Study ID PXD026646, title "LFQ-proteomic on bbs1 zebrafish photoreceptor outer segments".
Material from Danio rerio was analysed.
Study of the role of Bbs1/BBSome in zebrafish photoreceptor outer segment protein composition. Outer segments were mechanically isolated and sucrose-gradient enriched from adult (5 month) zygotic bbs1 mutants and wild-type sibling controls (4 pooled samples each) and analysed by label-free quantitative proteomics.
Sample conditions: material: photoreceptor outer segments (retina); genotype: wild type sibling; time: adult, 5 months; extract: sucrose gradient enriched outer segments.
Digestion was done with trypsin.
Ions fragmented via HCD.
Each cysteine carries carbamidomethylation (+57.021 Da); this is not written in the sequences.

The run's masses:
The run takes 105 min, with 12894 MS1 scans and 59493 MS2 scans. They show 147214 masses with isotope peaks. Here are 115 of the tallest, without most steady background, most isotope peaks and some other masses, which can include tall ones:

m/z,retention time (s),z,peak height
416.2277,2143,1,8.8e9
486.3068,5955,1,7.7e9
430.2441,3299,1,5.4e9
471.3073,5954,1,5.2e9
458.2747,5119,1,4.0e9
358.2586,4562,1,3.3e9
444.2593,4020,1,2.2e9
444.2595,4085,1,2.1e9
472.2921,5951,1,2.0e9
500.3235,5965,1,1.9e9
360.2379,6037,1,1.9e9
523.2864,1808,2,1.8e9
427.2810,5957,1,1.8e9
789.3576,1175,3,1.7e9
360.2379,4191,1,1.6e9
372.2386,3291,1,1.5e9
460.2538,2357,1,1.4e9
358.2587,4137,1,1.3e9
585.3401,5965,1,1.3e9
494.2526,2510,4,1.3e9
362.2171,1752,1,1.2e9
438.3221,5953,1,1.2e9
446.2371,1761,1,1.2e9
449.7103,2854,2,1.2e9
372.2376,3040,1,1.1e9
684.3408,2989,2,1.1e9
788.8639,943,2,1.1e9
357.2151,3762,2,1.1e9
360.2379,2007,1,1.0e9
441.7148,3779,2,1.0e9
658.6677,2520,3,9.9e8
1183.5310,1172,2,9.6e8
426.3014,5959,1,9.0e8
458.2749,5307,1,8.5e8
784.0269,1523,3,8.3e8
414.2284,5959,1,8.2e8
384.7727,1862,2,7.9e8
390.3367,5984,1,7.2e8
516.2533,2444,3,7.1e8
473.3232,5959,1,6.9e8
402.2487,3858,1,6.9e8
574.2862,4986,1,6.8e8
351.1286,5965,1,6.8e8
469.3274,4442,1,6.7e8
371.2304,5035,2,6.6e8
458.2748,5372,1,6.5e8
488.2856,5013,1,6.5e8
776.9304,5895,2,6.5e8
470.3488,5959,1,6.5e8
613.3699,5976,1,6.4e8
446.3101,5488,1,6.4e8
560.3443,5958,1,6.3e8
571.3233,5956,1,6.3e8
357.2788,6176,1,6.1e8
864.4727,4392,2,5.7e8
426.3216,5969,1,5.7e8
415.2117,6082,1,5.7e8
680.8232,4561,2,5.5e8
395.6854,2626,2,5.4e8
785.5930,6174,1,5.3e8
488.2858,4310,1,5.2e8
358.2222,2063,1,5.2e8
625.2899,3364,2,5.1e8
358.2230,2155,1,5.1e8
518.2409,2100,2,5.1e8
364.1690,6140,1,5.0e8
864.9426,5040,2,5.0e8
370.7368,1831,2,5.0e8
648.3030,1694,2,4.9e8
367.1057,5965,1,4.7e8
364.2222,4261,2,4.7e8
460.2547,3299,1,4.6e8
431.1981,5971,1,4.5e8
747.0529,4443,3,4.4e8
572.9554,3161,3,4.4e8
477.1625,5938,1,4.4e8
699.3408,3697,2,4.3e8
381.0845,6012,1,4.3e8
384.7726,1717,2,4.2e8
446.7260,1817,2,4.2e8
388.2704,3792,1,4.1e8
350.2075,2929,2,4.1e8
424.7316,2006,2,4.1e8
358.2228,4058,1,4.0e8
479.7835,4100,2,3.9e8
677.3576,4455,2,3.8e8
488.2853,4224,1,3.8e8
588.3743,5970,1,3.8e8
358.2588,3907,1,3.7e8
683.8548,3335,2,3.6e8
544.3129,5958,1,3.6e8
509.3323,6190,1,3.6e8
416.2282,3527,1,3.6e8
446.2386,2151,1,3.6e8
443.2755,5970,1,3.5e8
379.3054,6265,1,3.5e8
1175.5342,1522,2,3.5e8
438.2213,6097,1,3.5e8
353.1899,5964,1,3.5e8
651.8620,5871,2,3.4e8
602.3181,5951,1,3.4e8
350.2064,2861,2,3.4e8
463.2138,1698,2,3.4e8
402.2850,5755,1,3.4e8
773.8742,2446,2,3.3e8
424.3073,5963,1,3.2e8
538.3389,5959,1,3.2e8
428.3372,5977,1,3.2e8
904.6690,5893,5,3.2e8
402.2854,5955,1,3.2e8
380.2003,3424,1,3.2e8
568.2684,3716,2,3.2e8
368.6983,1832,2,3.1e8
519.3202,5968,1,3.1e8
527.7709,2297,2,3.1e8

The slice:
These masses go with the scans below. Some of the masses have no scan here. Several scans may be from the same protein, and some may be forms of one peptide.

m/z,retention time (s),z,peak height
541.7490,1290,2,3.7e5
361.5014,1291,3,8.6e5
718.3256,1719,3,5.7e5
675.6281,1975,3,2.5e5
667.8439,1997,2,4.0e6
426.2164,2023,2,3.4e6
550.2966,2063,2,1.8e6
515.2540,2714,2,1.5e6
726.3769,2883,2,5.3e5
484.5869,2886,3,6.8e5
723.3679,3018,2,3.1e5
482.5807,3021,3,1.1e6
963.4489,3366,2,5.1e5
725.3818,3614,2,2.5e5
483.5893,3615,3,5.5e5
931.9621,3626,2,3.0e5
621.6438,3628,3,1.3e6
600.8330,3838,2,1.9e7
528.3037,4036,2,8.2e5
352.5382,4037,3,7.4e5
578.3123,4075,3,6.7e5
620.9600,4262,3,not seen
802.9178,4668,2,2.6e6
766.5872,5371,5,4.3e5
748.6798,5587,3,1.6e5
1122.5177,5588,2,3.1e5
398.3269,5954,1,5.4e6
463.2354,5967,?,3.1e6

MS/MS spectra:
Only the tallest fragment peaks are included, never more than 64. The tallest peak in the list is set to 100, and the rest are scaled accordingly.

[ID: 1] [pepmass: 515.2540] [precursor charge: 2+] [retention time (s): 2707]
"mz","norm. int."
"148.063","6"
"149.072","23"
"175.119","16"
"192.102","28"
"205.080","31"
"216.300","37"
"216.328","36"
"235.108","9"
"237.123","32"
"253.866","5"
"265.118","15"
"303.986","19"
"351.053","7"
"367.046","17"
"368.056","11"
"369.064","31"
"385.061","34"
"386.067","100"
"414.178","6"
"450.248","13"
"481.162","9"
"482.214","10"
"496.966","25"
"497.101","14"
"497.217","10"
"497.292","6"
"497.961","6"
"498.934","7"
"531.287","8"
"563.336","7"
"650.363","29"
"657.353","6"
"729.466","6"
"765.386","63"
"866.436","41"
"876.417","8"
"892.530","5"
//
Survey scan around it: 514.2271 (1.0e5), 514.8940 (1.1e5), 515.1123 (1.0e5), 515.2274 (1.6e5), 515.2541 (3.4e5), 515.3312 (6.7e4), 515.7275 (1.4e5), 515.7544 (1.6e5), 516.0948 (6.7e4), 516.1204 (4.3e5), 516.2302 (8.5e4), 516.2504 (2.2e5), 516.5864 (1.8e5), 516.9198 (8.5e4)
Assignments:
175.119 y1+ +R
450.248 y3+ +QF
563.336 y4+ +L
650.363 y5+ +S
765.386 y6+ +D
866.436 y7+ +T
265.118 b2+ +YT
237.123 a2+
Peptide matches:
#1 YTDSLQFR | very high, 99%
Source protein: Cyclic nucleotide-gated channel alpha-1 (cnga1b, A0ACD6B5U3)

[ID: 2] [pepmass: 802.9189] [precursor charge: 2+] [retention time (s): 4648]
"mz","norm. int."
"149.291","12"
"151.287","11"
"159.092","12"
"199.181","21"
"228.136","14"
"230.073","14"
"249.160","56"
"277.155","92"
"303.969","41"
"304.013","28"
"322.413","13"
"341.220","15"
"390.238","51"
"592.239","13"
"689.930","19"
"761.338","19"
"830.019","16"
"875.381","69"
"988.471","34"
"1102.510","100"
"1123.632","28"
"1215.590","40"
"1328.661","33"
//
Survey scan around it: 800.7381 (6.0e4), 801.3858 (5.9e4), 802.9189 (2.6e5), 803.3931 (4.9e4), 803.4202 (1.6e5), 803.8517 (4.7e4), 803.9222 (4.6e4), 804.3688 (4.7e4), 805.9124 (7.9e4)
Assignments:
761.338 y6+
875.381 y7+ +N
988.471 y8+ +L
1102.510 y9+ +N
1215.590 y10+ +I
1328.661 y11+ +L
277.155 b2+ +YL
390.238 b3+ +L
249.160 a2+
228.136 IN internal
341.220 LIN internal
Peptide matches:
#1 YLLINLNEEEQAR | very high, 99%
Source protein: Solute carrier family 2, facilitated glucose transporter member 5 (slc2a3a, A0A8M2B5Y7)

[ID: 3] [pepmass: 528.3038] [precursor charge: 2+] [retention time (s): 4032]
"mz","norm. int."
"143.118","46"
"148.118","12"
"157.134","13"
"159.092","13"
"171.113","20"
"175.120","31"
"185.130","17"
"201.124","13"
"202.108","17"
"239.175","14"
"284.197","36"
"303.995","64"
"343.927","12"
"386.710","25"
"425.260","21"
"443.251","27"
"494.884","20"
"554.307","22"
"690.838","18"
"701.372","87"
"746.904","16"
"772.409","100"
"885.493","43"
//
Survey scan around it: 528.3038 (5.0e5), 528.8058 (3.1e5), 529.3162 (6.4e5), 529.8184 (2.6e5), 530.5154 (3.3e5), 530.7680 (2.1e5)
Assignments:
175.120 y1+ +R
425.260 y3+ +HL
554.307 y4+ +E
701.372 y5+ +F
772.409 y6+ +A
386.710 y6++
885.493 y7+ +L
443.251 y7++
171.113 b2+ +GL
284.197 b3+ +L
143.118 a2+
157.134 LA-CO internal
185.130 LA internal
Peptide matches:
#1 GLLAFEHLR | very high, 99%
Source protein: Neutral alpha-glucosidase AB (ganabb, F1Q6Z9)

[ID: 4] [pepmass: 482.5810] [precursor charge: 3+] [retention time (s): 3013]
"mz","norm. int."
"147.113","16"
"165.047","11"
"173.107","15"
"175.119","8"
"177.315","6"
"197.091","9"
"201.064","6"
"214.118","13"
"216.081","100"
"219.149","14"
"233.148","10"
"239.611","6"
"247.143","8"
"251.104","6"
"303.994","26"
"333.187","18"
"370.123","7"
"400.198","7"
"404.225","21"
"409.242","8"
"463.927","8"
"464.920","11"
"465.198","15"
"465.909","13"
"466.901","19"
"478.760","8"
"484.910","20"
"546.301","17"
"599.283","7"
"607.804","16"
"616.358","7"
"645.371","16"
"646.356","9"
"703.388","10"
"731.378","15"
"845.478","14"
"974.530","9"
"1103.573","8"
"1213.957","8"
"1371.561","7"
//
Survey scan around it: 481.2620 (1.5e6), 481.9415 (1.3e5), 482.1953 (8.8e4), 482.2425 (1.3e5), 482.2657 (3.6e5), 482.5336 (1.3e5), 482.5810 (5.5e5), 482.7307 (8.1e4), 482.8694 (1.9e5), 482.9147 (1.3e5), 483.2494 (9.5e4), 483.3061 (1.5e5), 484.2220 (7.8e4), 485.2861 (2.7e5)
Assignments:
147.113 y1+ +K
409.242 y3+ +YV
546.301 y4+ +H
645.371 y5+ +V
974.530 y8+ +ESL
1103.573 y9+ +E
214.118 b2+ +VN
478.760 y8-H2O++
607.804 y10-H2O++
197.091 b2-NH3+
400.198 VHY internal
Peptide matches:
#1 VNEEESLVHYVK | very high, 99%
Source protein: Amine oxidase [flavin-containing] (mao, Q6NSN2)

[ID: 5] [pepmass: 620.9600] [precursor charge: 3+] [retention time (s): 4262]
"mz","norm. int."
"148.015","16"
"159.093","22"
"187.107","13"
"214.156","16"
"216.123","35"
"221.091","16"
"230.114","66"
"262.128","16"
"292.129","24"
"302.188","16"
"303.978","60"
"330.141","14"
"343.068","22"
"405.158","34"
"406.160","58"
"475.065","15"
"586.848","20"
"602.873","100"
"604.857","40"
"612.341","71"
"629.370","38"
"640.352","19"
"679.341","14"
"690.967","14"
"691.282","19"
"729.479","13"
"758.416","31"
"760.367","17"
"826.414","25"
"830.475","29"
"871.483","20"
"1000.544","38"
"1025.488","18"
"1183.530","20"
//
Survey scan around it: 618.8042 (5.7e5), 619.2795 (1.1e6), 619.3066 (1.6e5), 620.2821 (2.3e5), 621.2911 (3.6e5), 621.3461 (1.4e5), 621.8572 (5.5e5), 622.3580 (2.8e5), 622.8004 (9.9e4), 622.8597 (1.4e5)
Assignments:
640.352 y5+
826.414 y7+ +AD
1183.530 y11+
221.091 b2+ +YG
292.129 b3+ +A
159.093 Imm-W
Peptide matches:
#1 YGAVWTGDNAADWGHLK | high, 90%
Source protein: Neutral alpha-glucosidase AB (ganabb, F1Q6Z9)

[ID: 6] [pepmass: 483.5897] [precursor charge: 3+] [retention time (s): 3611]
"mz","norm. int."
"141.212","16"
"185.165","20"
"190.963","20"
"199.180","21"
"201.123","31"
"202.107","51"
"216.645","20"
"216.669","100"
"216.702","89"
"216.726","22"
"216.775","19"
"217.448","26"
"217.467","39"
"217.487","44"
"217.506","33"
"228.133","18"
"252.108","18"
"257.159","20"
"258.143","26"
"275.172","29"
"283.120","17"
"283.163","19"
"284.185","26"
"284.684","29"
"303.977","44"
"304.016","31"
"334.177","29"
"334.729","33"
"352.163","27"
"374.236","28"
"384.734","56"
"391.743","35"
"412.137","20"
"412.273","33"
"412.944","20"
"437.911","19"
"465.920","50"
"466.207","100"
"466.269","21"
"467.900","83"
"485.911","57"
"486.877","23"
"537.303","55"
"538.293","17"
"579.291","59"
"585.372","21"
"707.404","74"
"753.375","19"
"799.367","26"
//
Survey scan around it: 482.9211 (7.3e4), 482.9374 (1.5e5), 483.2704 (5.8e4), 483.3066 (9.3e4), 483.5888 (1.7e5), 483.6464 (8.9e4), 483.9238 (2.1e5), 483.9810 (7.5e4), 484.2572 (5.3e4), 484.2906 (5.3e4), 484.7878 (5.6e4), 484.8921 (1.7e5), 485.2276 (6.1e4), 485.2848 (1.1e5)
Assignments:
275.172 y2+ +QK
374.236 y3+ +V
537.303 y4+ +Y
707.404 y6+ +GL
352.163 b3+ +DVH
466.207 b4+ +N
579.291 b5+ +L
799.367 b7+ +YG
257.159 y2-H2O+
258.143 y2-NH3+
334.177 LYG internal
Peptide matches:
#1 DVHNLYGLYVQK | low, 50%
#2 DVHNIYGLYVQK | low, 50%
Source protein: Neutral alpha-glucosidase AB (ganabb, F1Q6Z9)

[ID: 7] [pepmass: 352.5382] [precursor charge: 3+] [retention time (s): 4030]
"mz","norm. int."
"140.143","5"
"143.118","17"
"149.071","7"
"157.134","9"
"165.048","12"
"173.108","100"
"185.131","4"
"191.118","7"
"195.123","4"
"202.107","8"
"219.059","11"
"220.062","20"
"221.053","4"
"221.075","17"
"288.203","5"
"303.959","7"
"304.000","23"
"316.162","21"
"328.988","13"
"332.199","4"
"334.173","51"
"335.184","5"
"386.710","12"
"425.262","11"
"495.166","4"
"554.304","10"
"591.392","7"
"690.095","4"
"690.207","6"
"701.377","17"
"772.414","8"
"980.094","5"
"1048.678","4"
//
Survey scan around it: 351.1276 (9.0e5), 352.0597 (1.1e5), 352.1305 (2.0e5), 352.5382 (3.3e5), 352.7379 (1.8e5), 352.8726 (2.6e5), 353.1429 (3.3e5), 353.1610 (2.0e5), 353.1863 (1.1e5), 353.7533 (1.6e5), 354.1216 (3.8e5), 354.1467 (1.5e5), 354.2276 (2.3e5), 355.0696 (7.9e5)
The same neutral mass as scan 3, in a different charge state and at about the same time. The peaks in common include scan 3's y3+, y4+, y5+, y6+ and y6++.
Assignments:
288.203 y2+ +LR
425.262 y3+ +H
554.304 y4+ +E
701.377 y5+ +F
772.414 y6+ +A
386.710 y6++
143.118 a2+
Peptide matches:
#1 GLLAFEHLR | very high, 99%
Source protein: Neutral alpha-glucosidase AB (ganabb, F1Q6Z9)

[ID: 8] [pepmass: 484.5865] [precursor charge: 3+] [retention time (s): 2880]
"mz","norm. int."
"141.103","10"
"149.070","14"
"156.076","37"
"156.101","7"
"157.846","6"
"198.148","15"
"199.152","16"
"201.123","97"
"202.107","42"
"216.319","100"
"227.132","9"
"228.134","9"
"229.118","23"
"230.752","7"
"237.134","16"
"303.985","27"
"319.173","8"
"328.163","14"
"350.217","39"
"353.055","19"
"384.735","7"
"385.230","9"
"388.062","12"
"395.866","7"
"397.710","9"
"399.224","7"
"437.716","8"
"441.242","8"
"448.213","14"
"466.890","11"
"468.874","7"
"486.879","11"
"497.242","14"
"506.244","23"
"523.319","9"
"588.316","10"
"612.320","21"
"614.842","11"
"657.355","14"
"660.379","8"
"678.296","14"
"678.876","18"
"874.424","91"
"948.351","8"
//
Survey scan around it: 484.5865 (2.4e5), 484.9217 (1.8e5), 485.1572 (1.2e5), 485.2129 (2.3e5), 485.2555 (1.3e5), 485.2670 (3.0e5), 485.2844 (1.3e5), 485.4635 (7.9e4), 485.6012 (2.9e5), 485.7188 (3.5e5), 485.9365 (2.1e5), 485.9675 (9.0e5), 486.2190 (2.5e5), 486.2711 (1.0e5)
Assignments:
319.173 y3+ +GSR
448.213 y4+ +E
678.296 y6+ +TE
874.424 y8+ +PV
437.716 y8++
506.244 y9++ +H
612.320 y11++ +LV
229.118 b2+ +DL
497.242 y9-H2O++
201.123 a2+
350.217 LVH internal
Peptide matches:
#1 DLLVHPVTEEGSR | very high, 98%
Source protein: Neutral alpha-glucosidase AB (ganabb, F1Q6Z9)

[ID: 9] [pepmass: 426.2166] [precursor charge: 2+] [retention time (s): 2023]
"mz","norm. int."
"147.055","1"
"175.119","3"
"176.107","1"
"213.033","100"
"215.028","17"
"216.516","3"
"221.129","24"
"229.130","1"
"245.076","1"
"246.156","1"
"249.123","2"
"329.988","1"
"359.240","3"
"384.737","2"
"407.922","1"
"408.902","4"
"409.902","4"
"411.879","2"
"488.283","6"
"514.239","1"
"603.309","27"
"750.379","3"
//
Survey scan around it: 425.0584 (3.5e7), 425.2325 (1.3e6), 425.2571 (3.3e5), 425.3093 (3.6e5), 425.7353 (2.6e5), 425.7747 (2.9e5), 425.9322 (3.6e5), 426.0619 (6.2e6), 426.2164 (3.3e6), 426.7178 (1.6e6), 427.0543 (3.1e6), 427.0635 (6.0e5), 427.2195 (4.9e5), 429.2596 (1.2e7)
Assignments:
175.119 y1+ +R
246.156 y2+ +A
359.240 y3+ +I
488.283 y4+ +E
603.309 y5+ +D
750.379 y6+ +F
249.123 b2+ +TF
229.130 y2-NH3+
221.129 a2+
Peptide matches:
#1 TFDEIAR | very high, 99%
Source protein: Solute carrier family 2, facilitated glucose transporter member 5 (slc2a3a, A0A8M2B5Y7)

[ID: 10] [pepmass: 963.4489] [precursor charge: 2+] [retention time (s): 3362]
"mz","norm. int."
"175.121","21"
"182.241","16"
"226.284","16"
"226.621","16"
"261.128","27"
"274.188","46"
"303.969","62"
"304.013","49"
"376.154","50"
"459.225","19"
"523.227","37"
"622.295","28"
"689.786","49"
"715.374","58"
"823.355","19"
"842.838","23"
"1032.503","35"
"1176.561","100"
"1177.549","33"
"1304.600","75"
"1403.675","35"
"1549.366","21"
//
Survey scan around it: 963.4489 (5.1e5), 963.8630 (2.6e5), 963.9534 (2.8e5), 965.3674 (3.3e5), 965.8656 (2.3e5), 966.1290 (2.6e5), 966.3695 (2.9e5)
Assignments:
175.121 y1+ +R
274.188 y2+ +V
715.374 y6+
1032.503 y9+ +SET
1176.561 y11+ +GS
1304.600 y12+ +Q
1403.675 y13+ +V
261.128 b2+ +M[Oxidation]L
376.154 b3+ +D
523.227 b4+ +F
622.295 b5+ +V
459.225 b4-CH4SO+
Peptide matches:
#1 M[Oxidation]LDFVQGSSETPQTDVR | very high, 99%
Source protein: Neutral alpha-glucosidase AB (ganabb, F1Q6Z9)

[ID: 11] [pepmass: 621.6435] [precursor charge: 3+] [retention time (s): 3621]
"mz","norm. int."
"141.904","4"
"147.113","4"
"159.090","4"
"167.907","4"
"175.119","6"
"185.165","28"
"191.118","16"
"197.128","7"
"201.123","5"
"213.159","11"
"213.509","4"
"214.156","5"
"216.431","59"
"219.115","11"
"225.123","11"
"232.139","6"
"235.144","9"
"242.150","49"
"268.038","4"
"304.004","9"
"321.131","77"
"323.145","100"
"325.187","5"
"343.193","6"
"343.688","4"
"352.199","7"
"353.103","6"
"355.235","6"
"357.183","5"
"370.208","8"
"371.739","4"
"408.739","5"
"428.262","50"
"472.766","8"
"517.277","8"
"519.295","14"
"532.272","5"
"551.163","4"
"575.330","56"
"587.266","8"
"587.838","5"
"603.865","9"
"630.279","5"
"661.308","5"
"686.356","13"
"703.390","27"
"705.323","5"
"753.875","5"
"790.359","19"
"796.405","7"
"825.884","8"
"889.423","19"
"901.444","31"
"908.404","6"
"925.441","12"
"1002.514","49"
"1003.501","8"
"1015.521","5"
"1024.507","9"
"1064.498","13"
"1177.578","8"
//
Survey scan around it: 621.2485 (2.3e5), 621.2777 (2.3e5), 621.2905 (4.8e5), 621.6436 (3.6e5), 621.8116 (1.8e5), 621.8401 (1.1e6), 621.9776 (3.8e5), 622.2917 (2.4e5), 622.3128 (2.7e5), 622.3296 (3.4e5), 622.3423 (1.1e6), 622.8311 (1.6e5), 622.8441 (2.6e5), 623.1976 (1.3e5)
Assignments:
147.113 y1+ +K
705.323 y5+
901.444 y7+ +PV
1064.498 y8+ +Y
1177.578 y9+ +L
825.884 y14++
213.159 b2+ +VL
185.165 a2+
Peptide matches:
#1 VLGSEEALYPVHYEEK | high, 90%
Source protein: Amine oxidase [flavin-containing] (mao, Q6NSN2)

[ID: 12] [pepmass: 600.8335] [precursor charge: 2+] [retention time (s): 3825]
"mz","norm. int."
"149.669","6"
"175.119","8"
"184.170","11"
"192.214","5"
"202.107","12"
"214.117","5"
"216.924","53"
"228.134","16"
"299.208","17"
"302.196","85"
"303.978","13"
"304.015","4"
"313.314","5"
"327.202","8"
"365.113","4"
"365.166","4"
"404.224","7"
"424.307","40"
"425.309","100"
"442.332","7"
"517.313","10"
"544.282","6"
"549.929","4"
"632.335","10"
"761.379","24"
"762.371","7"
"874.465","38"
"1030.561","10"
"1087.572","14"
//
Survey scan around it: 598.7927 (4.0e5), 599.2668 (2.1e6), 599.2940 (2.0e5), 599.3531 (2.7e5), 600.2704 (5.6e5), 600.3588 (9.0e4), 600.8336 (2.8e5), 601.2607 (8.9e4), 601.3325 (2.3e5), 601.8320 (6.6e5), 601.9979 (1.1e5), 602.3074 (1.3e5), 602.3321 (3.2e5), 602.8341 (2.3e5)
Assignments:
175.119 y1+ +R
404.224 y3+ +QT
517.313 y4+ +L
632.335 y5+ +D
761.379 y6+ +E
874.465 y7+ +L
1030.561 y9+ +GV
1087.572 y10+ +G
544.282 y10++
228.134 b3+ +IGG
327.202 b4+ +V
299.208 a4+
214.117 GGV internal
Peptide matches:
#1 IGGVLEDLQTR | very high, 99%
Source protein: Cyclic nucleotide-gated channel alpha-1 (cnga1b, A0ACD6B5U3)

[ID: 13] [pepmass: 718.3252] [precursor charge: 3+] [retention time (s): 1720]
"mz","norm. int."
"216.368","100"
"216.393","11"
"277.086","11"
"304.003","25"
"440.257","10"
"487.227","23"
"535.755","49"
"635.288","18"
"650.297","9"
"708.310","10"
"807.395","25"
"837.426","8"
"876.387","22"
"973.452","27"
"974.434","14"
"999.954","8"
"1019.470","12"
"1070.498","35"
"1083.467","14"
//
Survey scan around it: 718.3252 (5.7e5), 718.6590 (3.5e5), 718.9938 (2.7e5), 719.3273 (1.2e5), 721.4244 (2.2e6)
Assignments:
650.297 y6+
876.387 y8+ +PE
973.452 y9+ +P
487.227 y9++
1070.498 y10+ +P
535.755 y10++
807.395 b7+
1083.467 b9+ +M[Oxidation]E
1019.470 b9-CH4SO+
277.086 M[Oxidation]E internal
Peptide matches:
#1 KM[Oxidation]TSETLM[Oxidation]EPPPETADKTD | high, 90%
Source protein: Cyclic nucleotide-gated channel alpha-1 (cnga1b, A0ACD6B5U3)

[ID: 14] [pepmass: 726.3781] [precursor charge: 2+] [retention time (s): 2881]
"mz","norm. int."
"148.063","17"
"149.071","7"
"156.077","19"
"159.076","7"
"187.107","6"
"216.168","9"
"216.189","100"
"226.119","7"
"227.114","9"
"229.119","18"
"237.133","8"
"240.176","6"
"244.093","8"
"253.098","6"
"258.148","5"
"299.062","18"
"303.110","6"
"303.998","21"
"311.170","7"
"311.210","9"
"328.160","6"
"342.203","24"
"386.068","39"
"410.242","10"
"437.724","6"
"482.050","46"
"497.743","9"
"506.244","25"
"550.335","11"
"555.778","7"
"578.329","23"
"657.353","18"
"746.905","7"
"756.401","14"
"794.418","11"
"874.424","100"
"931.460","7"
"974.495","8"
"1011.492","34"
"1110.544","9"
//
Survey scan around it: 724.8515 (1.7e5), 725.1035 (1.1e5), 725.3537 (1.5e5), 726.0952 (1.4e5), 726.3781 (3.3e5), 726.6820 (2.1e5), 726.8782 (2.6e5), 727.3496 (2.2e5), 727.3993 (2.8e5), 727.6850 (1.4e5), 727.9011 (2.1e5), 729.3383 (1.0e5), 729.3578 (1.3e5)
Same neutral mass as scan 8, at another charge and at about the same time. Recurring here: scan 8's b2+, y8+, y8++ and y9++.
Assignments:
874.424 y8+
437.724 y8++
1011.492 y9+ +H
506.244 y9++
1110.544 y10+ +V
555.778 y10++
229.119 b2+ +DL
342.203 b3+ +L
578.329 b5+ +VH
497.743 y9-NH3++
550.335 a5+
Peptide matches:
#1 DLLVHPVTEEGSR | high, 90%
Source protein: Neutral alpha-glucosidase AB (ganabb, F1Q6Z9)

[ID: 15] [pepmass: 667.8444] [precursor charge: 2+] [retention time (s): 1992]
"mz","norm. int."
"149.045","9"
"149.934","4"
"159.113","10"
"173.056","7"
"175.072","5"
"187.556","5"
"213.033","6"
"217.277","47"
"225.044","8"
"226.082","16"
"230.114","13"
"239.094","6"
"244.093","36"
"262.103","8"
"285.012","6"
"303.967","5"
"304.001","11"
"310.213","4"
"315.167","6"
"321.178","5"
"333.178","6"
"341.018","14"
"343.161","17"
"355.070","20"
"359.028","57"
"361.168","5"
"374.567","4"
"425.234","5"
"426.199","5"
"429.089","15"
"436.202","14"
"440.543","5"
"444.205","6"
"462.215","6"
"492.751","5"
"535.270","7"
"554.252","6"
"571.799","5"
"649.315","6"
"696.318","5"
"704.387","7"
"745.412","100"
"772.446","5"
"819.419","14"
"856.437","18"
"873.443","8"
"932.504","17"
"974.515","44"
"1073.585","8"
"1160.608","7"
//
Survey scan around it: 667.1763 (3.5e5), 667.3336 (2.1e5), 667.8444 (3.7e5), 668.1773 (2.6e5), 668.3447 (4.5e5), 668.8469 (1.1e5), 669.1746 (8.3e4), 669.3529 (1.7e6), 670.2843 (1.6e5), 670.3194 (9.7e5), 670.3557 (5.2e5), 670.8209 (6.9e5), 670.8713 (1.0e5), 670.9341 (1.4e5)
Assignments:
321.178 y3+ +SSK
436.202 y4+ +D
535.270 y5+ +V
745.412 y7+ +PL
974.515 y9+ +TQ
1073.585 y10+ +V
1160.608 y11+ +S
175.072 b2+ +SS
262.103 b3+ +S
361.168 b4+ +V
462.215 b5+ +T
856.437 y8-NH3+
571.799 y11-H2O++
244.093 b3-H2O+
343.161 b4-H2O+
444.205 b5-H2O+
333.178 a4+
230.114 TQ internal
310.213 PLV internal
Peptide matches:
#1 SSSVTQPLVDSSK | very high, 99%
Source protein: Solute carrier family 2, facilitated glucose transporter member 5 (slc2a3a, A0A8M2B5Y7)

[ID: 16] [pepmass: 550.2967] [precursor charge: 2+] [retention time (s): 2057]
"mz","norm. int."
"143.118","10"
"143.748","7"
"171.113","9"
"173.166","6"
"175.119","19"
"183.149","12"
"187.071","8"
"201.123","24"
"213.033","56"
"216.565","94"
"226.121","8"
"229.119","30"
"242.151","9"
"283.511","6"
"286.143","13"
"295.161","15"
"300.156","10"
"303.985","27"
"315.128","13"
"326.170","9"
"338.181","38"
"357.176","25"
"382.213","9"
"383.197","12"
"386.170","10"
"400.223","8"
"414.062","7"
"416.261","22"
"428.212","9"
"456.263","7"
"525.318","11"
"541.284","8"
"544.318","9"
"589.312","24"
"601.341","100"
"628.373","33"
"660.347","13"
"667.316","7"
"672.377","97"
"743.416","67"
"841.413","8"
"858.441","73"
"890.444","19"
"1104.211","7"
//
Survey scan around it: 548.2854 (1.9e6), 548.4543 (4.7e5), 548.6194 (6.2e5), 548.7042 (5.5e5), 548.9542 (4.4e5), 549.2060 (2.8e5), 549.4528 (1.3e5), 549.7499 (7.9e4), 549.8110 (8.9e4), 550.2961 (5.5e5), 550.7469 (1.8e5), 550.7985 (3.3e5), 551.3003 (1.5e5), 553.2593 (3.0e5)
Assignments:
175.119 y1+ +R
416.261 y4+ +GAL
544.318 y5+ +Q
601.341 y6+ +G
672.377 y7+ +A
743.416 y8+ +A
858.441 y9+ +D
242.151 b3+ +AGL
357.176 b4+ +D
428.212 b5+ +A
841.413 y9-NH3+
143.118 GL-CO internal
171.113 GL internal
187.071 DA internal
201.123 LD-CO internal
229.119 LD internal
300.156 LDA internal
315.128 DAAG internal
Peptide matches:
#1 AGLDAAGQGALR | very high, 99%
Source protein: Myoglobin (mb, Q6VN46)

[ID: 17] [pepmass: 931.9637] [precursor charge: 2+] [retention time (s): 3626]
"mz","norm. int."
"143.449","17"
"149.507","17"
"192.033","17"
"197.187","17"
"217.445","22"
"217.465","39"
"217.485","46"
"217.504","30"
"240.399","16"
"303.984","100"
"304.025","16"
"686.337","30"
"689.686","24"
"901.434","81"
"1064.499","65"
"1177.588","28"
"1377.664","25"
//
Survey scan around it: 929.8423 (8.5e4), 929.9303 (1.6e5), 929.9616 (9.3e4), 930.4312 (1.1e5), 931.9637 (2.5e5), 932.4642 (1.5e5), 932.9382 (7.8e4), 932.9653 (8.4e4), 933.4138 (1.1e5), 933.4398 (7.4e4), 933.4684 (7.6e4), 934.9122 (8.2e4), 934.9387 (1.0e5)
Same neutral mass as scan 11, in a different charge state and at about the same time. Recurring here: that scan's y7+, y8+ and y9+.
Assignments:
901.434 y7+
1064.499 y8+ +Y
1177.588 y9+ +L
1377.664 y11+ +EA
686.337 b7+
Peptide matches:
#1 VLGSEEALYPVHYEEK | high, 90%
Source protein: Amine oxidase [flavin-containing] (mao, Q6NSN2)

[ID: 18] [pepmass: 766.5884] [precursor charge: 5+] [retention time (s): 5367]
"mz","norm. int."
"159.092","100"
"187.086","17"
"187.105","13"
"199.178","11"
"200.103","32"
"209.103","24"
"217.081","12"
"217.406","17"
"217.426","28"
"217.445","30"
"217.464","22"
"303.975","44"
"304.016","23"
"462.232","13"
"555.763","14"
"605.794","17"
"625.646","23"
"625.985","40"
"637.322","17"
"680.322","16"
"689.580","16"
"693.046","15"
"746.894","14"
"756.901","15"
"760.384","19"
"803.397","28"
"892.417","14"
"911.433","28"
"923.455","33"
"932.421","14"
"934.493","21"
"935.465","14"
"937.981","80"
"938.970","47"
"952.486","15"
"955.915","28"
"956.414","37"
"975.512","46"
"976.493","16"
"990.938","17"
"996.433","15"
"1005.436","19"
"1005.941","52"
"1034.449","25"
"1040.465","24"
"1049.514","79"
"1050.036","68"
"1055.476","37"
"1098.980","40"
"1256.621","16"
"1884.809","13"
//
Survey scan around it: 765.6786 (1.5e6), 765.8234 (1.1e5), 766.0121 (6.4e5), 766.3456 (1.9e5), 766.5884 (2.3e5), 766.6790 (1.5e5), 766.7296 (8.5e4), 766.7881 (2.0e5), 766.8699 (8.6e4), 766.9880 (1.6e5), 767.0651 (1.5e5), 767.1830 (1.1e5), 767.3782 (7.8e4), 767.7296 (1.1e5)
Assignments:
923.455 y8+
462.232 y8++
1256.621 y11+ +YGI
937.981 y17++
625.646 y17+++
209.103 b2+ +AH
892.417 b9+
803.397 b16++
637.322 b13-NH3++
911.433 b18-H2O++
625.985 y17+++ isotope
Peptide matches:
#1 AHADTKPNGPTSISLDFSLPGVEHVYGIPEHADNLK via the M+2 peak | low, 60%
Source protein: Neutral alpha-glucosidase AB (ganabb, F1Q6Z9), if the peptide is right

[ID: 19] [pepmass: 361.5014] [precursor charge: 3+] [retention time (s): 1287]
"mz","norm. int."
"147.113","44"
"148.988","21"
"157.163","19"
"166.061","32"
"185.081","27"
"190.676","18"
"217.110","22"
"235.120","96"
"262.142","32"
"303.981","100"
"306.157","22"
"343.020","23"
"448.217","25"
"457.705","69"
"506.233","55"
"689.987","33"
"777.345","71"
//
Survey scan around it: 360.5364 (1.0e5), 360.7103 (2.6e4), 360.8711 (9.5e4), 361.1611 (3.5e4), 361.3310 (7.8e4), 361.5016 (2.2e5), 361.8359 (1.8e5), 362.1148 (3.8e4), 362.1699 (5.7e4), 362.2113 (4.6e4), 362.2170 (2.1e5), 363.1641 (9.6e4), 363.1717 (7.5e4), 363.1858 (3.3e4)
Assignments:
147.113 y1+ +K
262.142 y2+ +D
448.217 y3+ +W
777.345 y6+ +AEE
457.705 y7++ +H
306.157 b3+ +APH
506.233 b5+ +AE
235.120 PH internal
Peptide matches:
#1 APHAEEWDK | very high, 99%
Source protein: Amine oxidase [flavin-containing] (mao, Q6NSN2)

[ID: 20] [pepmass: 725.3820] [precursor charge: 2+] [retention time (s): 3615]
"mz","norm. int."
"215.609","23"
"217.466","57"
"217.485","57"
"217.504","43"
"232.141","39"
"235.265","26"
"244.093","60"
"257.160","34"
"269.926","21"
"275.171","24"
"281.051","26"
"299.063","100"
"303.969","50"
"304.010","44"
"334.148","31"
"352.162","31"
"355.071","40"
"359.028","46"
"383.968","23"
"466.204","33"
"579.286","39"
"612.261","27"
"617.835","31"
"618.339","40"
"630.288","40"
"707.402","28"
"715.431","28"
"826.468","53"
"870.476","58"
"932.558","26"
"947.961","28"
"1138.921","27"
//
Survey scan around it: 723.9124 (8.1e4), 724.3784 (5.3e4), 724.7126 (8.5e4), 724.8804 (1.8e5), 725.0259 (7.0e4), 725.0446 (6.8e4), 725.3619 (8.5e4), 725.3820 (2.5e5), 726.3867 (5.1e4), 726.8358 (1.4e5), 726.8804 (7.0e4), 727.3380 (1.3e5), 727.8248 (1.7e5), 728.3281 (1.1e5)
Assignments:
275.171 y2+ +QK
707.402 y6+
870.476 y7+ +Y
617.835 y10++ +HNL
352.162 b3+ +DVH
466.204 b4+ +N
579.286 b5+ +L
257.160 y2-H2O+
334.148 b3-H2O+
618.339 y10++ isotope
Peptide matches:
#1 DVHNLYGLYVQK via the M+1 peak | low, 50%
#2 DVHNIYGLYVQK via the M+1 peak | low, 50%
Source protein: Neutral alpha-glucosidase AB (ganabb, F1Q6Z9)

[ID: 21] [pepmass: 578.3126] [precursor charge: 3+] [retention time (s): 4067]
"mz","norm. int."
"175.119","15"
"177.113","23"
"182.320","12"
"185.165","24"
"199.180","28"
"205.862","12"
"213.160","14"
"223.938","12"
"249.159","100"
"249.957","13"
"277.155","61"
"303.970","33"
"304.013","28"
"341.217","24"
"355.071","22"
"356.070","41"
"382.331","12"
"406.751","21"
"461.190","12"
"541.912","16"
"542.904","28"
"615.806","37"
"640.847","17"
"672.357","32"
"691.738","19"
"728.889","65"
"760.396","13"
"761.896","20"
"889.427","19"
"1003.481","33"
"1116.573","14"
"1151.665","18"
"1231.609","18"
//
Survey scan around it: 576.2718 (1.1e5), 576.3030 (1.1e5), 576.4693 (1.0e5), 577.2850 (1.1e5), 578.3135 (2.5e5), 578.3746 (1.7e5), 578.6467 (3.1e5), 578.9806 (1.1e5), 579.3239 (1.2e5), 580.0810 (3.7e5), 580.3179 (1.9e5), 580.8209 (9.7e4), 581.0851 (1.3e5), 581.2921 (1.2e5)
Against scan 2, this peptide measures about 128.09 Da heavier. Recurring here: that scan's b2+. Moved by the same mass: that scan's y6+ to 889.427 (y7+ here), y7+ to 1003.481 (y8+ here), y8+ to 1116.573 (y9+ here).
Assignments:
760.396 y6+
889.427 y7+ +E
1003.481 y8+ +N
1116.573 y9+ +L
615.806 y10++ +N
672.357 y11++ +I
728.889 y12++ +L
277.155 b2+ +YL
1231.609 b10+
249.159 a2+
341.217 LIN internal
Peptide matches:
#1 YLLINLNEEEQARK | very high, 99%
Source protein: Solute carrier family 2, facilitated glucose transporter member 5 (slc2a3a, A0A8M2B5Y7)

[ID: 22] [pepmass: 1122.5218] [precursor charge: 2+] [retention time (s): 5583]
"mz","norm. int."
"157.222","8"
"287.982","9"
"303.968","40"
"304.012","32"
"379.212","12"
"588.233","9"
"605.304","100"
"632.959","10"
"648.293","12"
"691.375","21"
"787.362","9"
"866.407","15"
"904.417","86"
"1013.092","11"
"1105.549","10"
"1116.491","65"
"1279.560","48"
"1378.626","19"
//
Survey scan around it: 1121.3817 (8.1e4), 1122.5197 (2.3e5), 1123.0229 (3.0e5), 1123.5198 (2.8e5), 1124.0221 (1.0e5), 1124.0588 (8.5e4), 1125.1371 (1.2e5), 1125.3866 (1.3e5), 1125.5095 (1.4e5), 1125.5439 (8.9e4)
Assignments:
379.212 y3+ +FGR
605.304 y5+ +PE
904.417 y8+ +PSD
1116.491 y10+ +PD
1279.560 y11+ +Y
1378.626 y12+ +V
648.293 b7+
866.407 b9+ +AF
Peptide matches:
#1 AIGFGSDAFVYPDPSDPEFGR | high, 90%
Source protein: Cyclic nucleotide-gated channel alpha-1 (cnga1b, A0ACD6B5U3)

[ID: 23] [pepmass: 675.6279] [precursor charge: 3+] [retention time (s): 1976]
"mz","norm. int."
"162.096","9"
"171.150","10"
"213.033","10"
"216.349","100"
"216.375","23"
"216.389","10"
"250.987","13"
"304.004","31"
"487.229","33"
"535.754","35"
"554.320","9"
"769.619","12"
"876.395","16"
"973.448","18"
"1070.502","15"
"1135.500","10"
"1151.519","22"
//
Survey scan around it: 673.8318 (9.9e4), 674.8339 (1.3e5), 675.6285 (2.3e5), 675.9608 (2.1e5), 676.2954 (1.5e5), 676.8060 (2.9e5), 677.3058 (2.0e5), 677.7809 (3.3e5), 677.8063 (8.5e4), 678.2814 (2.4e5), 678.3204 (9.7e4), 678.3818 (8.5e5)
Compared with scan 13, this peptide measures about 128.09 Da lighter. The peaks in common include that scan's y8+, y9+, y9++, y10+ and y10++.
Assignments:
876.395 y8+
973.448 y9+ +P
487.229 y9++
1070.502 y10+ +P
535.754 y10++
Peptide matches:
#1 M[Oxidation]TSETLM[Oxidation]EPPPETADKTD | low, 60%
Source protein: Cyclic nucleotide-gated channel alpha-1 (cnga1b, A0ACD6B5U3), if the peptide is right

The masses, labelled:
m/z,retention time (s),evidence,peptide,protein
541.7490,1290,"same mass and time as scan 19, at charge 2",APHAEEWDK,mao
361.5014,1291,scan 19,APHAEEWDK,mao
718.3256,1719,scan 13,KM[Oxidation]TSETLM[Oxidation]EPPPETADKTD,cnga1b
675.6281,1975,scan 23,M[Oxidation]TSETLM[Oxidation]EPPPETADKTD (uncertain),"cnga1b, if the peptide is right"
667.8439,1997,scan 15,SSSVTQPLVDSSK,slc2a3a
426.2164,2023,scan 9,TFDEIAR,slc2a3a
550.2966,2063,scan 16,AGLDAAGQGALR,mb
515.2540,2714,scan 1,YTDSLQFR,cnga1b
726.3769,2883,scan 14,DLLVHPVTEEGSR,ganabb
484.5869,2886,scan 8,DLLVHPVTEEGSR,ganabb
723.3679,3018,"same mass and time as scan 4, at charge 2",VNEEESLVHYVK,mao
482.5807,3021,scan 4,VNEEESLVHYVK,mao
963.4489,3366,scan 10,M[Oxidation]LDFVQGSSETPQTDVR,ganabb
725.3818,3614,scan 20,DVHNLYGLYVQK via the M+1 peak (I or L uncertain),ganabb
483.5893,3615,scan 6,DVHNLYGLYVQK (I or L uncertain),ganabb
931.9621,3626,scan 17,VLGSEEALYPVHYEEK,mao
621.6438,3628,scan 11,VLGSEEALYPVHYEEK,mao
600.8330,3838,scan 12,IGGVLEDLQTR,cnga1b
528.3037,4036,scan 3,GLLAFEHLR,ganabb
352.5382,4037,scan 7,GLLAFEHLR,ganabb
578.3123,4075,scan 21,YLLINLNEEEQARK,slc2a3a
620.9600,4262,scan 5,YGAVWTGDNAADWGHLK,ganabb
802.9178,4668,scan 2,YLLINLNEEEQAR,slc2a3a
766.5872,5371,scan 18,AHADTKPNGPTSISLDFSLPGVEHVYGIPEHADNLK via the M+2 peak (uncertain),"ganabb, if the peptide is right"
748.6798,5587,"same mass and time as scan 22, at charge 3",AIGFGSDAFVYPDPSDPEFGR,cnga1b
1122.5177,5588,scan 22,AIGFGSDAFVYPDPSDPEFGR,cnga1b
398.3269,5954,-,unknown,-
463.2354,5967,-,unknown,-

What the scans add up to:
- Scans 1, 12, 13 and 22: 4 peptides of Cyclic nucleotide-gated channel alpha-1 (cnga1b, A0ACD6B5U3). These scans cover residues 196-203, 280-300, 586-596 and 621-639 of its 639 residues. Scan 23 may belong here too.
- Scans 2, 9, 15 and 21: 4 peptides of Solute carrier family 2, facilitated glucose transporter member 5 (slc2a3a, A0A8M2B5Y7). These scans cover residues 213-226, 492-498 and 555-567 of its 575 residues.
- Scans 3, 5, 6, 7, 8, 10, 14 and 20: 5 peptides of Neutral alpha-glucosidase AB (ganabb, F1Q6Z9). These scans cover residues 168-176, 331-347, 562-573, 603-619 and 743-755 of its 941 residues. Scan 18 may belong here too.
- Scans 4, 11, 17 and 19: 3 peptides of Amine oxidase [flavin-containing] (mao, Q6NSN2). These scans cover residues 83-94, 138-146 and 372-387 of its 522 residues.